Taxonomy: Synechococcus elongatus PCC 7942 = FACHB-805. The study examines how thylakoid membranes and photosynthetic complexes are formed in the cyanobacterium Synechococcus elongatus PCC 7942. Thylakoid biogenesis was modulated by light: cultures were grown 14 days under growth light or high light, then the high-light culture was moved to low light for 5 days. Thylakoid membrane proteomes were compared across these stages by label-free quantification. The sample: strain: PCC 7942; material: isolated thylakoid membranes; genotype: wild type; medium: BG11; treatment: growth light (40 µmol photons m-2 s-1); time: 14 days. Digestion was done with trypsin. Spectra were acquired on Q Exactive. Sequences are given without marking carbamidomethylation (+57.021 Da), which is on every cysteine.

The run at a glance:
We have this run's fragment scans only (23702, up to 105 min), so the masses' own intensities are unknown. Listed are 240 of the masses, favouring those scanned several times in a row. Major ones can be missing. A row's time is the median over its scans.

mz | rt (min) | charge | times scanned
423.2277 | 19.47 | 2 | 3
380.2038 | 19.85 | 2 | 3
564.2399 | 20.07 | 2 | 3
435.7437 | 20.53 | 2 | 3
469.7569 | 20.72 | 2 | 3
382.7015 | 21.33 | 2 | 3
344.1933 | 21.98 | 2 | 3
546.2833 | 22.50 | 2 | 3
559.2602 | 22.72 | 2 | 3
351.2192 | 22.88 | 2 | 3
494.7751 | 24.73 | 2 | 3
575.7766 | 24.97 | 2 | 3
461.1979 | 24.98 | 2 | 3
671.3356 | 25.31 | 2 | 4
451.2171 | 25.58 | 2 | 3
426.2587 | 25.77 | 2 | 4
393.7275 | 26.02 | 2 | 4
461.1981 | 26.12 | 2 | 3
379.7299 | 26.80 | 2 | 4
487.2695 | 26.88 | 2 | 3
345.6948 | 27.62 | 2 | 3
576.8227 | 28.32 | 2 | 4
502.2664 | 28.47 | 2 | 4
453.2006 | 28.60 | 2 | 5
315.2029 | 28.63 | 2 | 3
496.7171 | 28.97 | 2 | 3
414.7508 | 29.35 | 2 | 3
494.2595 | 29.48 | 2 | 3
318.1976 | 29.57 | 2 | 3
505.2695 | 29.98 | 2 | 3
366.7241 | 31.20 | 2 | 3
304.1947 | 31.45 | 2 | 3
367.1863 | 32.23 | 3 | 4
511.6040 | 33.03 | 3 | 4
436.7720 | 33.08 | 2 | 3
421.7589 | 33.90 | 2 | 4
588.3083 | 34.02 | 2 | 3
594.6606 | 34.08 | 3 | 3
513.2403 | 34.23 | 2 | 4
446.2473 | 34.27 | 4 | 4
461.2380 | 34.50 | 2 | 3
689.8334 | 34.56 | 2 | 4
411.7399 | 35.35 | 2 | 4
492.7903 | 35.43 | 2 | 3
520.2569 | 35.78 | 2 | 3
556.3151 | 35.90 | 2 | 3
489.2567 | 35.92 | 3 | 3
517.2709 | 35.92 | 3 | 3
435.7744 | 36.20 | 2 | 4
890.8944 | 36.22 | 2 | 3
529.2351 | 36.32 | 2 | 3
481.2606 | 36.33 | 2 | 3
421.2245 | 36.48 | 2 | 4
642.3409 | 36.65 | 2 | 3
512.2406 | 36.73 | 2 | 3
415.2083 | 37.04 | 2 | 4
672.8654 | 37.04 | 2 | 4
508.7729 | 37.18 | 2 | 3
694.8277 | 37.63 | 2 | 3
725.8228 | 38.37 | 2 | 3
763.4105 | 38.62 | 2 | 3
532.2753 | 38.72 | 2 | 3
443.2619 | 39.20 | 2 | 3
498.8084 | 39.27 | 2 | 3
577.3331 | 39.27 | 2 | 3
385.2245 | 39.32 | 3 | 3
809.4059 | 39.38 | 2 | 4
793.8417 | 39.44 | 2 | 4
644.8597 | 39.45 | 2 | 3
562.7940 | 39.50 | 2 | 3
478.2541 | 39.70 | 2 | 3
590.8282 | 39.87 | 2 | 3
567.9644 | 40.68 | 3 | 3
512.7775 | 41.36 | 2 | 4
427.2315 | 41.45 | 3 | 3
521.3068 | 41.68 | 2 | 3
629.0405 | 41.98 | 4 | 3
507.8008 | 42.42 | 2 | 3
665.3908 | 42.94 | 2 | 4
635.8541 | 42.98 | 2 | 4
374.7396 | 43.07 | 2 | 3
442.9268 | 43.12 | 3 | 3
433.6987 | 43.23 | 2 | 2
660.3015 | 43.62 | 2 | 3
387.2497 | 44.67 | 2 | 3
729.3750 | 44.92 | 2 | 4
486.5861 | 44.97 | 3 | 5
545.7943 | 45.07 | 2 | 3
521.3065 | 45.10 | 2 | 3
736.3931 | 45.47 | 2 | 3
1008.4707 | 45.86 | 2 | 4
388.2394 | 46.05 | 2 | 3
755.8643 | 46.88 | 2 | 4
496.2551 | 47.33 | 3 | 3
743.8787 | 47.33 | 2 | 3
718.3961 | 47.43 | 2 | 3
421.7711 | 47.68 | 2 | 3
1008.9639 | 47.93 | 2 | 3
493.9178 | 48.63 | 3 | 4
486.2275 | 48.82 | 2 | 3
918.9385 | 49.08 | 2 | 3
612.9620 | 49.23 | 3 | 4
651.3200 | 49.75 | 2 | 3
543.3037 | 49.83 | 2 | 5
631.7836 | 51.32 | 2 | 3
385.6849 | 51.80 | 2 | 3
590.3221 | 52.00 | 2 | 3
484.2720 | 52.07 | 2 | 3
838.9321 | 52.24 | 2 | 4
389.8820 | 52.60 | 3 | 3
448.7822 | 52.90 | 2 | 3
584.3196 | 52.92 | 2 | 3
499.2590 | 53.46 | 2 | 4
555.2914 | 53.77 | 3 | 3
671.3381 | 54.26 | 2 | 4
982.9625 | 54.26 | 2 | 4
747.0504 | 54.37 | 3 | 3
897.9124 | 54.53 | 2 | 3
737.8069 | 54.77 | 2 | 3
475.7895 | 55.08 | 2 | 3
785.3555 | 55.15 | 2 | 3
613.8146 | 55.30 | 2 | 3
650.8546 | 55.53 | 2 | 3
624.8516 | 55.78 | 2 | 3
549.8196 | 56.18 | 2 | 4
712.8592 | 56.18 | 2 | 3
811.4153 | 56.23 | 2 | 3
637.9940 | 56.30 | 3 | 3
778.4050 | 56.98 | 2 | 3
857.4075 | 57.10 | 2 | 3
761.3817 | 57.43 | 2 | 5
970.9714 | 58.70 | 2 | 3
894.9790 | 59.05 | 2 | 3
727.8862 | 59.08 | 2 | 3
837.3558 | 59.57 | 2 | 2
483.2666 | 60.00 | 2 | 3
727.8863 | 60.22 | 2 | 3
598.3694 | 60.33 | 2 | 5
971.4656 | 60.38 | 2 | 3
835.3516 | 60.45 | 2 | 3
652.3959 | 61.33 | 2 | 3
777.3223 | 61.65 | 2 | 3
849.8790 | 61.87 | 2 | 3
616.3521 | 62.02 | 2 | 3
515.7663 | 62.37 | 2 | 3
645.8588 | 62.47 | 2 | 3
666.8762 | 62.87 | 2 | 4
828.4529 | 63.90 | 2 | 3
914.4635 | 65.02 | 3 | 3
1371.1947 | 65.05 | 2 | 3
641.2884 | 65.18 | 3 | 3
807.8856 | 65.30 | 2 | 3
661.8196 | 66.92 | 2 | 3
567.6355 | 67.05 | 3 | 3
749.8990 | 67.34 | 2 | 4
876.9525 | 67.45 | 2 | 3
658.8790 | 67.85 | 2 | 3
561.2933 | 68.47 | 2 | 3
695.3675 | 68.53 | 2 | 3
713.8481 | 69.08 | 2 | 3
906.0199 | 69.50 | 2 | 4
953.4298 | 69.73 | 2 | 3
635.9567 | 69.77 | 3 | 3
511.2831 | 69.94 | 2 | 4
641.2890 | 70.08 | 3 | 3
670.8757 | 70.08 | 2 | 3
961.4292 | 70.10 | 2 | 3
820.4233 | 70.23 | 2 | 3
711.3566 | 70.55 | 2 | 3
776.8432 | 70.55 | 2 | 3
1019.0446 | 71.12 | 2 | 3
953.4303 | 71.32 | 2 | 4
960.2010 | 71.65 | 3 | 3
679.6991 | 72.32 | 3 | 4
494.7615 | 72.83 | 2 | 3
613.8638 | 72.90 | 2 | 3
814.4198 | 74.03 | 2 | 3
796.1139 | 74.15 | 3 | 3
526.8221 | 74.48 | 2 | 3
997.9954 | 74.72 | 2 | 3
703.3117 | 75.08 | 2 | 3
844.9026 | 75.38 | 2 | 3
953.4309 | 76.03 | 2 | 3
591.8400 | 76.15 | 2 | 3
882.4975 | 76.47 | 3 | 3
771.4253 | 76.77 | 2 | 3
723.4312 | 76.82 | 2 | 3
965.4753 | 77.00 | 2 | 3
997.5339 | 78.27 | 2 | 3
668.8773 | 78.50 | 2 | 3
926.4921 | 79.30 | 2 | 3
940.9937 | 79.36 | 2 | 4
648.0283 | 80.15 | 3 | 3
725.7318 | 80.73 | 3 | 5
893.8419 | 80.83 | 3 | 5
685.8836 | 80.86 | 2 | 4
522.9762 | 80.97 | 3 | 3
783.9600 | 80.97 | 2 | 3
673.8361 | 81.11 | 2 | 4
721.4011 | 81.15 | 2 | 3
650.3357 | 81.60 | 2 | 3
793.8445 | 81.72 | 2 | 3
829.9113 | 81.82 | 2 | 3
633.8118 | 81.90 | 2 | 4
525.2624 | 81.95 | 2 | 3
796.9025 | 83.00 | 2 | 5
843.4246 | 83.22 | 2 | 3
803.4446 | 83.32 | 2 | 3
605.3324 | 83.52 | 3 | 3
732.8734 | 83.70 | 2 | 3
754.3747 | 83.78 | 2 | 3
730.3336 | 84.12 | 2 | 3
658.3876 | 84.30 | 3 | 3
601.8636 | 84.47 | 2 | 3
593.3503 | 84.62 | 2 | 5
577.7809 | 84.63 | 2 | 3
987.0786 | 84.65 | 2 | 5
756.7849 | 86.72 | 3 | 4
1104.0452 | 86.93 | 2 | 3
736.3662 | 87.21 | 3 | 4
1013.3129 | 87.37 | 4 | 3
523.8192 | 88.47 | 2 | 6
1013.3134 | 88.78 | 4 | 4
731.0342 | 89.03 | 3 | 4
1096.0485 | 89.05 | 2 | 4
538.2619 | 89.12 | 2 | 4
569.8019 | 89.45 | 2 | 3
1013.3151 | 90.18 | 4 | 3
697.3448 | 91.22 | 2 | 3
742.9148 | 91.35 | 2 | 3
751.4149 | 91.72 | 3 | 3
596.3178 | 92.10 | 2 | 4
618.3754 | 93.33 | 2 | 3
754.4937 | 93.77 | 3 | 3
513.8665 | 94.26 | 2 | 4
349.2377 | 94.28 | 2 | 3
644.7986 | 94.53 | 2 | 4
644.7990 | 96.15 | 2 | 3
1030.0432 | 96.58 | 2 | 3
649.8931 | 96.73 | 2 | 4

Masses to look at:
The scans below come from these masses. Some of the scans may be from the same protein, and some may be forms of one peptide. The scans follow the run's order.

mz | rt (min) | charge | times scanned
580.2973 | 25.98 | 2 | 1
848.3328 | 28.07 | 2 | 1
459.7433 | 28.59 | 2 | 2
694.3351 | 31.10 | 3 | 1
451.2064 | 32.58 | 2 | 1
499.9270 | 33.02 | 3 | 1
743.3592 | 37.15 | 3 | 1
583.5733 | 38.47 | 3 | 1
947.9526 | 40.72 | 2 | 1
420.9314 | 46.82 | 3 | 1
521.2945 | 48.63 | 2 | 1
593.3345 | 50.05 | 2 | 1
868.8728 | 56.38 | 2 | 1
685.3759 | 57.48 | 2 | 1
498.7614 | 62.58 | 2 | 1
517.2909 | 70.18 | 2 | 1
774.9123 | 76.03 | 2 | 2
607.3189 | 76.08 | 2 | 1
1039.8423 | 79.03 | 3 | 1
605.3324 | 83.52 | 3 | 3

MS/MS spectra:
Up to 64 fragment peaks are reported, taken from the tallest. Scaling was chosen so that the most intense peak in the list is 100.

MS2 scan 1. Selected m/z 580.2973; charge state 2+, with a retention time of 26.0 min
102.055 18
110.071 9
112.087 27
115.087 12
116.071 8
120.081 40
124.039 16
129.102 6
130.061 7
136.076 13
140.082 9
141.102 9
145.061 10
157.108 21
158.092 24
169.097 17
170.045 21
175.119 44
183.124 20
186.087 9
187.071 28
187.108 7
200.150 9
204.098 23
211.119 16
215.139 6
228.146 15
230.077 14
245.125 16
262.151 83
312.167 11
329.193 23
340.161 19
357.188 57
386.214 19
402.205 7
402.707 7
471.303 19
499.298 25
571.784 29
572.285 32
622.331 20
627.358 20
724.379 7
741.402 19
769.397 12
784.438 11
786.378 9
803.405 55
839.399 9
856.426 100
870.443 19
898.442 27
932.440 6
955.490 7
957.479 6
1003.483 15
Peptide matches:
- RAEPPAFESR (confidence 0.99)
Source protein: Ycf66-like protein (Synpcc7942_2015, Q31LM4)
Assigned peaks:
175.119 y(1)
262.151 y(2)
803.405 y(7)
402.205 y(7)++
932.440 y(8)
1003.483 y(9)
228.146 b(2)
357.188 b(3)
622.331 b(6)
769.397 b(7)
898.442 b(8)
157.108 y(1)-H2O
158.092 y(1)-NH3
245.125 y(2)-NH3
786.378 y(7)-NH3
211.119 b(2)-NH3
340.161 b(3)-NH3
200.150 a(2)
329.193 a(3)
741.402 a(7)
870.443 a(8)
571.784 prec-NH3++
141.102 PA-CO internal
169.097 PA internal
102.055 immonium E
112.087 immonium R-NH3
120.081 immonium F
402.707 y(7)++ isotope
572.285 prec-NH3++ isotope

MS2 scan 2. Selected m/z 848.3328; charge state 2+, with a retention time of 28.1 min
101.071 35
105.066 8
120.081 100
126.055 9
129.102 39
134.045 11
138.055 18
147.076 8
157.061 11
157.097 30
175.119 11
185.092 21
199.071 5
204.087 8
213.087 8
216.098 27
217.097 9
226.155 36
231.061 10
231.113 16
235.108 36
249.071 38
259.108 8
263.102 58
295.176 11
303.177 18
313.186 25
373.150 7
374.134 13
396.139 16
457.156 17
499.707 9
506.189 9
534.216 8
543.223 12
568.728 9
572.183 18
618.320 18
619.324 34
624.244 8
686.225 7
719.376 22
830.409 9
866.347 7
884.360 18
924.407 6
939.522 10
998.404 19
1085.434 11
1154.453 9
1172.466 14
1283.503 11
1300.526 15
Peptide matches:
- SPKPDEDDNSSQFDD (confidence 0.98)
Source protein: Ycf66-like protein (Synpcc7942_2015, Q31LM4)
Assigned peaks:
134.045 y(1)
249.071 y(2)
396.139 y(3)
185.092 b(2)
313.186 b(3)
884.360 b(8)
998.404 b(9)
499.707 b(9)++
1085.434 b(10)
543.223 b(10)++
1172.466 b(11)
1300.526 b(12)
231.061 y(2)-H2O
506.189 y(4)-H2O
295.176 b(3)-H2O
866.347 b(8)-H2O
534.216 b(10)-H2O++
1154.453 b(11)-H2O
1283.503 b(12)-NH3
157.097 a(2)
213.087 PD internal
216.098 SQ internal
226.155 PK internal
235.108 FD-CO internal
263.102 FD internal
457.156 PDED internal
572.183 PDEDD internal
686.225 PDEDDN internal
101.071 immonium Q
120.081 immonium F

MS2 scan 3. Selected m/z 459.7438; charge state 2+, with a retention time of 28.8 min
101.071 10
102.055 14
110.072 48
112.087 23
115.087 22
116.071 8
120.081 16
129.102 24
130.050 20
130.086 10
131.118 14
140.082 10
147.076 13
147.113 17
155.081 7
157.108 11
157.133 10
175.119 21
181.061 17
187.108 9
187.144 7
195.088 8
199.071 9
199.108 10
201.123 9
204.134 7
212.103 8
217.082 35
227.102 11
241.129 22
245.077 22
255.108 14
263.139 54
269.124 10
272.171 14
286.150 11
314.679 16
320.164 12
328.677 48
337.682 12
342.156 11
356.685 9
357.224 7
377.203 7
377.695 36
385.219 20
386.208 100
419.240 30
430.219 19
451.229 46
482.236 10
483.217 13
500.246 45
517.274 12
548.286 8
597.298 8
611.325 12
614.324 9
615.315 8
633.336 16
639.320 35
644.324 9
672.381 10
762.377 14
Peptide matches:
- QGLSNPFR (confidence 0.30)
Source protein: CBS (Synpcc7942_1588, Q31MV1), if the peptide is right
Assigned peaks:
175.119 y(1)
419.240 y(3)
500.246 b(5)
597.298 b(6)
157.108 y(1)-H2O
482.236 b(5)-H2O
483.217 b(5)-NH3
101.071 a(1)
451.229 prec-NH3++
112.087 immonium R-NH3
120.081 immonium F

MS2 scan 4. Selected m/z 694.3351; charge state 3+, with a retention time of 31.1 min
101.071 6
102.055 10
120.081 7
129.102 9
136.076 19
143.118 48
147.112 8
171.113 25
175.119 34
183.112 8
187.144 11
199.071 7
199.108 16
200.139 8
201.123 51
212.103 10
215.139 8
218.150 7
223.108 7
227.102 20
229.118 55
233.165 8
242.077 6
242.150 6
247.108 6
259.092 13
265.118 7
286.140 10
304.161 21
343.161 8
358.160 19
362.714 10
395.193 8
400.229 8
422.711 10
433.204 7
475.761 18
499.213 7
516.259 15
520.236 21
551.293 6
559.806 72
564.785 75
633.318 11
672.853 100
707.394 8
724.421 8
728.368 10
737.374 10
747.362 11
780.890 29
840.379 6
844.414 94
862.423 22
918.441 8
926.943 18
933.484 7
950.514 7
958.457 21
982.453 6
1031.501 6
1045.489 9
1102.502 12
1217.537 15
Peptide matches:
- VEEYSEPEPAPEPARPQR (confidence 0.99)
Source protein: Ycf66-like protein (Synpcc7942_2015, Q31LM4)
Assigned peaks:
175.119 y(1)
400.229 y(3)
724.421 y(6)
362.714 y(6)++
950.514 y(8)
475.761 y(8)++
559.806 y(10)++
672.853 y(12)++
737.374 y(13)++
780.890 y(14)++
862.423 y(15)++
926.943 y(16)++
229.118 b(2)
358.160 b(3)
707.394 y(6)-NH3
933.484 y(8)-NH3
551.293 y(10)-NH3++
728.368 y(13)-H2O++
982.453 y(17)-H2O++
201.123 a(2)
199.108 EP-CO internal
227.102 EP internal
259.092 EE internal
395.193 PEPA internal
101.071 immonium Q
102.055 immonium E
136.076 immonium Y

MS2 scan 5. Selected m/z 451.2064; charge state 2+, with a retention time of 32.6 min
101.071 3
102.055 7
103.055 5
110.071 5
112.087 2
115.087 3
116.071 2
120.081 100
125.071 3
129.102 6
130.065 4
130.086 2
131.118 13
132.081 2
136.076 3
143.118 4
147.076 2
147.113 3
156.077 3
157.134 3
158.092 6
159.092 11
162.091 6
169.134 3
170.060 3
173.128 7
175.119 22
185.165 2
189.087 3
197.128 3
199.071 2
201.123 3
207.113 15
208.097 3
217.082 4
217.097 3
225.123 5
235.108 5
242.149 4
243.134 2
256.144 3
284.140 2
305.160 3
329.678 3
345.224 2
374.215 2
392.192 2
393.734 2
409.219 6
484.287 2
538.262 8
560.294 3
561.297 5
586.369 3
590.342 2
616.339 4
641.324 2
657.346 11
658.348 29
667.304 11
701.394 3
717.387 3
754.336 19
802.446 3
Peptide matches:
- FSEESFR (confidence 0.98)
Source protein: Serine--tRNA ligase (serS, Q8GMR7)
Assigned peaks:
175.119 y(1)
409.219 y(3)
538.262 y(4)
667.304 y(5)
754.336 y(6)
235.108 b(2)
158.092 y(1)-NH3
305.160 y(2)-NH3
392.192 y(3)-NH3
217.097 b(2)-H2O
207.113 a(2)
189.087 SE-CO internal
199.071 SE-H2O internal
217.082 SE internal
102.055 immonium E
112.087 immonium R-NH3
120.081 immonium F

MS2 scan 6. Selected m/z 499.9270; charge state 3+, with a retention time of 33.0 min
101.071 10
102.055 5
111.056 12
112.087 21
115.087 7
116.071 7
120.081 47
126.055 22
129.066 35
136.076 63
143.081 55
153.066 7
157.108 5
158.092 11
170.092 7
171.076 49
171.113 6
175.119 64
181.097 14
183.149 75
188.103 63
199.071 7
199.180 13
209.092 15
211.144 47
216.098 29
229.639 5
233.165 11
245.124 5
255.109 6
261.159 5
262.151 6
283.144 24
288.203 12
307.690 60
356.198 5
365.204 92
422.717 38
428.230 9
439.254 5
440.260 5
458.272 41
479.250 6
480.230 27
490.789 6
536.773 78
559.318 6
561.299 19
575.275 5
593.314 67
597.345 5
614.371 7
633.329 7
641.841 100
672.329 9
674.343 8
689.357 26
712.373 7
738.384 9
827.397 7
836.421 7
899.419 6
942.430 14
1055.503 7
Peptide matches:
- NTPLIDDDRPVSR (confidence 0.99)
Source protein: Ycf66-like protein (Synpcc7942_2015, Q31LM4)
Assigned peaks:
175.119 y(1)
262.151 y(2)
458.272 y(4)
229.639 y(4)++
614.371 y(5)
307.690 y(5)++
365.204 y(6)++
422.717 y(7)++
480.230 y(8)++
536.773 y(9)++
593.314 y(10)++
641.841 y(11)++
428.230 y(11)+++
216.098 b(2)
157.108 y(1)-H2O
158.092 y(1)-NH3
245.124 y(2)-NH3
440.260 y(4)-H2O
597.345 y(5)-NH3
712.373 y(6)-NH3
356.198 y(6)-H2O++
827.397 y(7)-NH3
942.430 y(8)-NH3
1055.503 y(9)-NH3
633.329 y(11)-NH3++
199.071 b(2)-NH3
188.103 a(2)
183.149 PL-CO internal
211.144 PL internal
439.254 PLID internal
112.087 immonium R-NH3

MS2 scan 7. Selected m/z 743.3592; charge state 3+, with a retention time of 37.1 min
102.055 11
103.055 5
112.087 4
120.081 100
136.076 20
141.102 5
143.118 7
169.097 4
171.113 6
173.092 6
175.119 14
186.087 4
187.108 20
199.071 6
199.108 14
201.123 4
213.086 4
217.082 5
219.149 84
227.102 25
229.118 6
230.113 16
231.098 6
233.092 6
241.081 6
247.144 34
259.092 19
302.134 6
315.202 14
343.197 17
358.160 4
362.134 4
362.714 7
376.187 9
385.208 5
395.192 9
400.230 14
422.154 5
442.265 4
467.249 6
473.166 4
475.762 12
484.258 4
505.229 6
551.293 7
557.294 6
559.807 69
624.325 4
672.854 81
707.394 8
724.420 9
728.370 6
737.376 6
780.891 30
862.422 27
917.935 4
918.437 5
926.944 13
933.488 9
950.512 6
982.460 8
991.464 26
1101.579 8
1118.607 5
Compared with scan 4, the neutral mass is about 147.07 Da heavier. Recurring here: scan 4's y(8), y(8)++, y(10)++, y(12)++, y(13)++, y(14)++, y(15)++ and y(16)++. Moved by the same mass: scan 4's b(2) to 376.187 (b(3) here), b(3) to 505.229 (b(4) here).
Peptide matches:
- FVEEYSEPEPAPEPARPQR (confidence 0.99)
Source protein: Ycf66-like protein (Synpcc7942_2015, Q31LM4)
Assigned peaks:
175.119 y(1)
400.230 y(3)
724.420 y(6)
362.714 y(6)++
950.512 y(8)
475.762 y(8)++
1118.607 y(10)
559.807 y(10)++
624.325 y(11)++
672.854 y(12)++
737.376 y(13)++
780.891 y(14)++
862.422 y(15)++
926.944 y(16)++
991.464 y(17)++
247.144 b(2)
376.187 b(3)
505.229 b(4)
707.394 y(6)-NH3
933.488 y(8)-NH3
467.249 y(8)-NH3++
1101.579 y(10)-NH3
551.293 y(10)-NH3++
728.370 y(13)-H2O++
917.935 y(16)-H2O++
918.437 y(16)-NH3++
982.460 y(17)-H2O++
219.149 a(2)
141.102 PA-CO internal
169.097 PA internal
199.071 SE-H2O internal
199.108 EP-CO internal
201.123 VE-CO internal
217.082 SE internal
227.102 EP internal
229.118 VE internal
231.098 EE-CO internal
241.081 EE-H2O internal
259.092 EE internal
358.160 VEE internal
395.192 PEPA internal
422.154 EEY internal
102.055 immonium E
112.087 immonium R-NH3
120.081 immonium F
136.076 immonium Y

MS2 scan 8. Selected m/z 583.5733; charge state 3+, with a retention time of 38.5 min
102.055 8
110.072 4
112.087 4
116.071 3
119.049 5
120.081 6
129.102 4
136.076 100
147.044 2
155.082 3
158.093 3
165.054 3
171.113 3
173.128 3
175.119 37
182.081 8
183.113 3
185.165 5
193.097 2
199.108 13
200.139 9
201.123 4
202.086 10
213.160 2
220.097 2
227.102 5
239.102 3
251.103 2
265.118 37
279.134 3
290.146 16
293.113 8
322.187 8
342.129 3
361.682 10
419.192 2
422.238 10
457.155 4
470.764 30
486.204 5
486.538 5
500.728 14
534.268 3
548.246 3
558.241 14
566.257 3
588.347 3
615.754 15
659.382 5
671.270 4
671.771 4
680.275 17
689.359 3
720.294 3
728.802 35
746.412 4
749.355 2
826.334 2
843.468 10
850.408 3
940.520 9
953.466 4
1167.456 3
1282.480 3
Peptide matches:
- YEPEDDYDRFEDR (confidence 0.99)
Source protein: Ycf66-like protein (Synpcc7942_2015, Q31LM4)
Assigned peaks:
175.119 y(1)
290.146 y(2)
419.192 y(3)
566.257 y(4)
361.682 y(5)++
500.728 y(7)++
558.241 y(8)++
615.754 y(9)++
680.275 y(10)++
728.802 y(11)++
486.204 y(11)+++
293.113 b(2)
158.093 y(1)-NH3
548.246 y(4)-H2O
671.270 y(10)-H2O++
720.294 y(11)-NH3++
265.118 a(2)
199.108 EP-CO internal
227.102 EP internal
342.129 PED internal
457.155 PEDD internal
102.055 immonium E
112.087 immonium R-NH3
120.081 immonium F
136.076 immonium Y
486.538 y(11)+++ isotope
671.771 y(10)-H2O++ isotope
Further peaks fit a co-eluting peptide: NLPPSAGGLVSR/2 at m/z 584.33, with b(4) 422.238, y(6) 588.347, y(7) 659.382, y(8) 746.412, y(9) 843.468, y(10) 940.520

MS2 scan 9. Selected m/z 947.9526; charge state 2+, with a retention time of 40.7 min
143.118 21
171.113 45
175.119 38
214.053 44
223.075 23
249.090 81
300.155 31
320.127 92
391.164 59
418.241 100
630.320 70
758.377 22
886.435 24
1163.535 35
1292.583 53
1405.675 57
Peptide matches:
- TM[+15.9949]AAVLENYQQPDGSVR (confidence 0.99)
Source protein: Serine--tRNA ligase (serS, Q8GMR7)
Assigned peaks:
175.119 y(1)
418.241 y(4)
630.320 y(6)
758.377 y(7)
886.435 y(8)
1163.535 y(10)
1292.583 y(11)
1405.675 y(12)
249.090 b(2)
320.127 b(3)
391.164 b(4)
143.118 AV-CO internal
171.113 AV internal

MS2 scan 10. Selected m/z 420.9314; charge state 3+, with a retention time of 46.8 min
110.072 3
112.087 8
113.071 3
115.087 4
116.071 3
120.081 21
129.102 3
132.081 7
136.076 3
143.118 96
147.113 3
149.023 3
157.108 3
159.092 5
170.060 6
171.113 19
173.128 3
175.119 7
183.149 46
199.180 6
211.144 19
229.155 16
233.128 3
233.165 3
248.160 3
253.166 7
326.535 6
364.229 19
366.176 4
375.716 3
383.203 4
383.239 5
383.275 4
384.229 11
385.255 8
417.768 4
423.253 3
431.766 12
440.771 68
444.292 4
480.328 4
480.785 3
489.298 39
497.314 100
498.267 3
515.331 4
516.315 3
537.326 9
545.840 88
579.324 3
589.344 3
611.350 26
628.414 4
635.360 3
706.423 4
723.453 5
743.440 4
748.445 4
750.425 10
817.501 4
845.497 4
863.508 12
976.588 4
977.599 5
Peptide matches: not identified

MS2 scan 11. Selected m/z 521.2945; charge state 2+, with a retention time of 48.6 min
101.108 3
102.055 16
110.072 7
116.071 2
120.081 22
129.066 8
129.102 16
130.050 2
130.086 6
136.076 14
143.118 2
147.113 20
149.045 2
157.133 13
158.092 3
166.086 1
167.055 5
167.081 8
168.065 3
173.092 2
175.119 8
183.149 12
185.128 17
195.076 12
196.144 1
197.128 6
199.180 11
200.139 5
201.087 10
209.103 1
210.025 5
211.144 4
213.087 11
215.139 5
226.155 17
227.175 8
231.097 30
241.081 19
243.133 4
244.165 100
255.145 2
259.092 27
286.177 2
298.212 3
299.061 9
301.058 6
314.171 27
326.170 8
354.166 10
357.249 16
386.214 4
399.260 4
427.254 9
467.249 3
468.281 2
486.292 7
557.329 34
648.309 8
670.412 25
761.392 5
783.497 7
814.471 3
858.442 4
Peptide matches:
- EEILAELPK (confidence 0.99)
Source protein: Uncharacterized protein (Synpcc7942_0233, Q31RQ4)
Assigned peaks:
147.113 y(1)
244.165 y(2)
357.249 y(3)
486.292 y(4)
557.329 y(5)
670.412 y(6)
783.497 y(7)
259.092 b(2)
129.102 y(1)-H2O
130.086 y(1)-NH3
226.155 y(2)-H2O
468.281 y(4)-H2O
241.081 b(2)-H2O
354.166 b(3)-H2O
467.249 b(4)-H2O
102.055 a(1)
231.097 a(2)
157.133 LA-CO internal
173.092 AE-CO internal
183.149 LP-CO internal
185.128 LA internal
199.180 IL-CO internal
201.087 AE internal
211.144 LP internal
215.139 EI-CO internal
227.175 IL internal
243.133 EI internal
298.212 ILA internal
314.171 LAE internal
427.254 EILA internal
101.108 immonium K

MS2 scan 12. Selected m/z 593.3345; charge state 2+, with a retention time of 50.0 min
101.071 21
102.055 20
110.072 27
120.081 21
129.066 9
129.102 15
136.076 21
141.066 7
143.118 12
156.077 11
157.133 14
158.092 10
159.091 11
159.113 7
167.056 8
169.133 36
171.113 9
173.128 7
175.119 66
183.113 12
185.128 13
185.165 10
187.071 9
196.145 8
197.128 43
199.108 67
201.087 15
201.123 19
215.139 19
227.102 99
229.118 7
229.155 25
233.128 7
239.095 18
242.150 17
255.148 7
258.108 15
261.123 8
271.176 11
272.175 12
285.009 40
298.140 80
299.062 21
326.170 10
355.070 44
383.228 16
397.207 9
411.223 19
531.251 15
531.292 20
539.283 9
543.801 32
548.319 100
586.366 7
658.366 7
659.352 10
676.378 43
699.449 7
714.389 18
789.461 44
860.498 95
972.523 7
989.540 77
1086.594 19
Peptide matches:
- VPEALQPYLR (confidence 0.99)
Source protein: Serine--tRNA ligase (serS, Q8GMR7)
Assigned peaks:
175.119 y(1)
548.319 y(4)
676.378 y(5)
789.461 y(6)
860.498 y(7)
989.540 y(8)
1086.594 y(9)
543.801 y(9)++
197.128 b(2)
326.170 b(3)
397.207 b(4)
158.092 y(1)-NH3
271.176 y(2)-NH3
531.292 y(4)-NH3
659.352 y(5)-NH3
972.523 y(8)-NH3
169.133 a(2)
157.133 AL-CO internal
185.128 AL internal
199.108 PE-CO internal
201.087 EA internal
227.102 PE internal
233.128 PY-CO internal
242.150 LQ internal
261.123 PY internal
298.140 PEA internal
411.223 PEAL internal
539.283 PEALQ internal
101.071 immonium Q
102.055 immonium E
136.076 immonium Y

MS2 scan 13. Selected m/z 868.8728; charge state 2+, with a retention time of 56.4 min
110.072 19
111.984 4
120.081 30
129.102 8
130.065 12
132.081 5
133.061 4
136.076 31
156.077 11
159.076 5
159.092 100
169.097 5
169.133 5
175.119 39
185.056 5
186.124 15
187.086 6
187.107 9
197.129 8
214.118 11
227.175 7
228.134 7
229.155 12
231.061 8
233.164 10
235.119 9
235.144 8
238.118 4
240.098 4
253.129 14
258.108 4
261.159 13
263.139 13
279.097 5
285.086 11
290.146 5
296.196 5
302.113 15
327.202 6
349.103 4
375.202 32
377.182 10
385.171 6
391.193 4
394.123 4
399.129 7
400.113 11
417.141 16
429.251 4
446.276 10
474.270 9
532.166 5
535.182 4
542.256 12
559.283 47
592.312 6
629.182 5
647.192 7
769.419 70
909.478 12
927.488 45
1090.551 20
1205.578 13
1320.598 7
Peptide matches:
- DDWDDYGTPLPATDR (confidence 0.99)
Source protein: Ycf66-like protein (Synpcc7942_2015, Q31LM4)
Assigned peaks:
175.119 y(1)
290.146 y(2)
391.193 y(3)
559.283 y(5)
769.419 y(7)
927.488 y(9)
1090.551 y(10)
1205.578 y(11)
1320.598 y(12)
231.061 b(2)
417.141 b(3)
532.166 b(4)
647.192 b(5)
542.256 y(5)-NH3
909.478 y(9)-H2O
399.129 b(3)-H2O
629.182 b(5)-H2O
159.076 GT internal
169.097 PA internal
279.097 DY internal
302.113 DW internal
385.171 PATD internal
394.123 DDY internal
136.076 immonium Y
159.092 immonium W

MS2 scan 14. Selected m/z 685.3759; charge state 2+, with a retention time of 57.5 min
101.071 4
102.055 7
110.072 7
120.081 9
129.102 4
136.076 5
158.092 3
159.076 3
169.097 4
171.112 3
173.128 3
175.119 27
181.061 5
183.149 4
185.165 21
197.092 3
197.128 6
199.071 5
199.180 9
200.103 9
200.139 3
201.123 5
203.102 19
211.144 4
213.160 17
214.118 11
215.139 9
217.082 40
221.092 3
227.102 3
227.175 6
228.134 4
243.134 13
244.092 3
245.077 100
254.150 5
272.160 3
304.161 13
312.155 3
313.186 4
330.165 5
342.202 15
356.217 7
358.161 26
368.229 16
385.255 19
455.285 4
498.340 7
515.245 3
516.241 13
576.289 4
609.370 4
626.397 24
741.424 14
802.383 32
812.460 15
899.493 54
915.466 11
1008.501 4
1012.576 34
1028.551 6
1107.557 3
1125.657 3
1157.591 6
Peptide matches:
- DEILSADQLPLR (confidence 0.90)
Source protein: Serine--tRNA ligase (serS, Q8GMR7)
Assigned peaks:
175.119 y(1)
385.255 y(3)
498.340 y(4)
626.397 y(5)
741.424 y(6)
812.460 y(7)
899.493 y(8)
1012.576 y(9)
1125.657 y(10)
245.077 b(2)
358.161 b(3)
158.092 y(1)-NH3
368.229 y(3)-NH3
609.370 y(5)-NH3
217.082 a(2)
330.165 a(3)
159.076 SA internal
173.128 LS-CO internal
183.149 LP-CO internal
199.180 IL-CO internal
201.123 LS internal
211.144 LP internal
215.139 EI-CO internal
227.175 IL internal
243.134 EI internal
244.092 DQ internal
254.150 LSA-H2O internal
272.160 LSA internal
356.217 EIL internal
101.071 immonium Q
102.055 immonium E

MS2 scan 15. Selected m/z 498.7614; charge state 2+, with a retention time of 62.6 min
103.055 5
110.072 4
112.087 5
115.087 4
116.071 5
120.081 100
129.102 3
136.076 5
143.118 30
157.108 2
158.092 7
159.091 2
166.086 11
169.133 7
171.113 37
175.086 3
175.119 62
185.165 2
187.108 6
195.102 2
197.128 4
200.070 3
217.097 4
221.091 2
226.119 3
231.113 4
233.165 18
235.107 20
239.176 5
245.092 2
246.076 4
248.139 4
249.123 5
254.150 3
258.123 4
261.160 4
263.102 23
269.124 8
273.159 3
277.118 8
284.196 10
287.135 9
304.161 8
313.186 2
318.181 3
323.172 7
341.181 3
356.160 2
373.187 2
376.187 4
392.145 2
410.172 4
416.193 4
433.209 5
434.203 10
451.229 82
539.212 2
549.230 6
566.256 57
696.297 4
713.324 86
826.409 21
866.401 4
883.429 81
Peptide matches:
- LGLFDFER (confidence 0.99)
Source protein: Serine--tRNA ligase (serS, Q8GMR7)
Assigned peaks:
175.119 y(1)
304.161 y(2)
451.229 y(3)
566.256 y(4)
713.324 y(5)
826.409 y(6)
883.429 y(7)
171.113 b(2)
284.196 b(3)
157.108 y(1)-H2O
158.092 y(1)-NH3
287.135 y(2)-NH3
434.203 y(3)-NH3
549.230 y(4)-NH3
696.297 y(5)-NH3
866.401 y(7)-NH3
433.209 y(7)-H2O++
143.118 a(2)
233.165 LF-CO internal
235.107 FD-CO internal
249.123 FE-CO internal
261.160 LF internal
263.102 FD internal
277.118 FE internal
318.181 GLF internal
376.187 LFD internal
392.145 DFE internal
410.172 FDF internal
539.212 FDFE internal
112.087 immonium R-NH3
120.081 immonium F

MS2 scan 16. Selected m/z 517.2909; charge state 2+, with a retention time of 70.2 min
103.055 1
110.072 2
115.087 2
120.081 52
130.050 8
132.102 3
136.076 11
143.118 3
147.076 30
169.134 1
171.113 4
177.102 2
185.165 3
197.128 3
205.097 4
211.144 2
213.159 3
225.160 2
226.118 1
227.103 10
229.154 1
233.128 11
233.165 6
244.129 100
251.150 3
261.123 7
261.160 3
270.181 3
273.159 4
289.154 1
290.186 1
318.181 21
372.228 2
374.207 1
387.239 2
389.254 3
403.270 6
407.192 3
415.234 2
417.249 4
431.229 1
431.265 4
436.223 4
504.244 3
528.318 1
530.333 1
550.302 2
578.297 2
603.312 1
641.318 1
Peptide matches:
- LGFIVPYPQ (confidence 0.99)
Source protein: Uncharacterized protein (Synpcc7942_0233, Q31RQ4)
Assigned peaks:
147.076 y(1)
244.129 y(2)
407.192 y(3)
504.244 y(4)
603.312 y(5)
171.113 b(2)
318.181 b(3)
431.265 b(4)
530.333 b(5)
130.050 y(1)-NH3
226.118 y(2)-H2O
227.103 y(2)-NH3
143.118 a(2)
290.186 a(3)
403.270 a(4)
169.134 VP-CO internal
177.102 GF-CO internal
185.165 IV-CO internal
197.128 VP internal
205.097 GF internal
213.159 IV internal
233.128 PY-CO internal
233.165 FI-CO internal
261.123 PY internal
261.160 FI internal
417.249 GFIV internal
120.081 immonium F
136.076 immonium Y

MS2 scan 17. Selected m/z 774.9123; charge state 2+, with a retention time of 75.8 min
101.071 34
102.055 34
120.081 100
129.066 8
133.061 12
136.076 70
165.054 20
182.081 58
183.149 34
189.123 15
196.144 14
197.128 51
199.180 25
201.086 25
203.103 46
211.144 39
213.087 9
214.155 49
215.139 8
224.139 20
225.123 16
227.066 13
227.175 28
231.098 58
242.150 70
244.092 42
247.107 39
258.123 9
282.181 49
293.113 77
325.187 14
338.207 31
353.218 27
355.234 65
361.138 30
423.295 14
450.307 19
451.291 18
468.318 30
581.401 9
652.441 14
Peptide matches:
- QLILLAEDQLTEY (confidence 0.99)
Source protein: Uncharacterized protein (Synpcc7942_0233, Q31RQ4)
Assigned peaks:
182.081 y(1)
242.150 b(2)
355.234 b(3)
468.318 b(4)
581.401 b(5)
652.441 b(6)
293.113 y(2)-H2O
224.139 b(2)-H2O
225.123 b(2)-NH3
338.207 b(3)-NH3
450.307 b(4)-H2O
451.291 b(4)-NH3
101.071 a(1)
214.155 a(2)
197.128 LT-H2O internal
199.180 LI-CO internal
201.086 AE internal
203.103 TE-CO internal
213.087 TE-H2O internal
215.139 LT internal
227.175 LI internal
231.098 TE internal
244.092 DQ internal
102.055 immonium E
136.076 immonium Y

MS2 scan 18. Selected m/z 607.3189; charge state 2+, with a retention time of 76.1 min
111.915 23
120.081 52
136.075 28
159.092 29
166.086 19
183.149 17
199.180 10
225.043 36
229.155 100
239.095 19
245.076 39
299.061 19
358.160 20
Peptide matches:
- DEILSADQLPL (confidence 0.70)
Source protein: Serine--tRNA ligase (serS, Q8GMR7), if the peptide is right
Assigned peaks:
229.155 y(2)
245.076 b(2)
358.160 b(3)

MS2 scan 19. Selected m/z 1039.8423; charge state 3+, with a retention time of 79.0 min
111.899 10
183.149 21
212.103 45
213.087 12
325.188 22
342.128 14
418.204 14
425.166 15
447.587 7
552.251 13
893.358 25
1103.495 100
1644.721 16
Peptide matches:
- SELDTYLLTLPNLPDETVPLGSSEDENR (confidence 0.60)
Source protein: Serine--tRNA ligase (serS, Q8GMR7), if the peptide is right
Assigned peaks:
418.204 y(3)
893.358 y(8)
1103.495 y(10)
552.251 y(10)++
1644.721 y(15)
212.103 PN internal
213.087 PD internal
325.188 LPN internal
342.128 PDE internal

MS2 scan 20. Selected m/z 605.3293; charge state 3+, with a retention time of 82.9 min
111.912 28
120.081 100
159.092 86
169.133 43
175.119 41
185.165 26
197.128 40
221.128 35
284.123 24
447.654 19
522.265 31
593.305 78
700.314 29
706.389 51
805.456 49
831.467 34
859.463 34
Peptide matches:
- TPADDSILPVVLAAFER (confidence 0.90)
Source protein: non-specific serine/threonine protein kinase (Synpcc7942_1111, Q31P78)
Assigned peaks:
175.119 y(1)
522.265 y(4)
593.305 y(5)
706.389 y(6)
805.456 y(7)
700.314 b(7)
169.133 PV-CO internal
197.128 PV internal
284.123 PAD internal
120.081 immonium F

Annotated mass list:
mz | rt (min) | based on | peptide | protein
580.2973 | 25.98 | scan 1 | RAEPPAFESR | Ycf66-like protein (Q31LM4)
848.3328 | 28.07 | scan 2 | SPKPDEDDNSSQFDD | Ycf66-like protein (Q31LM4)
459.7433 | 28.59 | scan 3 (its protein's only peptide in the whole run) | QGLSNPFR (only a guess) | CBS (Q31MV1), if the peptide is right (rests on one peptide)
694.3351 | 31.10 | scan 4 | VEEYSEPEPAPEPARPQR | Ycf66-like protein (Q31LM4)
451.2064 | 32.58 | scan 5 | FSEESFR | serS
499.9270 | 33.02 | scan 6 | NTPLIDDDRPVSR | Ycf66-like protein (Q31LM4)
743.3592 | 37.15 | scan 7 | FVEEYSEPEPAPEPARPQR | Ycf66-like protein (Q31LM4)
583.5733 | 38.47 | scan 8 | YEPEDDYDRFEDR | Ycf66-like protein (Q31LM4)
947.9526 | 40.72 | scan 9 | TM[+15.9949]AAVLENYQQPDGSVR | serS
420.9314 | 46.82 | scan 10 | unassigned | -
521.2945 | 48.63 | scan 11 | EEILAELPK | Uncharacterized protein (Q31RQ4)
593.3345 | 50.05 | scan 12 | VPEALQPYLR | serS
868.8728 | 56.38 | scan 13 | DDWDDYGTPLPATDR | Ycf66-like protein (Q31LM4)
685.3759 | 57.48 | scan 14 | DEILSADQLPLR | serS
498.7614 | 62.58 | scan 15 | LGLFDFER | serS
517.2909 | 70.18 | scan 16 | LGFIVPYPQ | Uncharacterized protein (Q31RQ4)
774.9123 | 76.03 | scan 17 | QLILLAEDQLTEY | Uncharacterized protein (Q31RQ4)
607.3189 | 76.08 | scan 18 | DEILSADQLPL (uncertain) | serS, if the peptide is right
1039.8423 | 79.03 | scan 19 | SELDTYLLTLPNLPDETVPLGSSEDENR (uncertain) | serS, if the peptide is right
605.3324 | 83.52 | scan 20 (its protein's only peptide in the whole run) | TPADDSILPVVLAAFER | non-specific serine/threonine protein kinase (Q31P78) (rests on one peptide)

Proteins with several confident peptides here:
- Scans 1, 2, 4, 6, 7, 8 and 13: 7 peptides of Ycf66-like protein (Synpcc7942_2015, Q31LM4). These scans cover residues 95-107, 111-123, 157-166, 176-209 and 263-277 of its 277 residues.
- Scans 5, 9, 12, 14 and 15: 5 peptides of Serine--tRNA ligase (serS, Q8GMR7). These scans cover residues 151-158, 217-223, 245-256 and 395-421 of its 428 residues. Scans 18 and 19 may belong here too.
- Scans 11, 16 and 17: 3 peptides of Uncharacterized protein (Synpcc7942_0233, Q31RQ4). These scans cover residues 6-18, 32-40 and 46-54 of its 141 residues.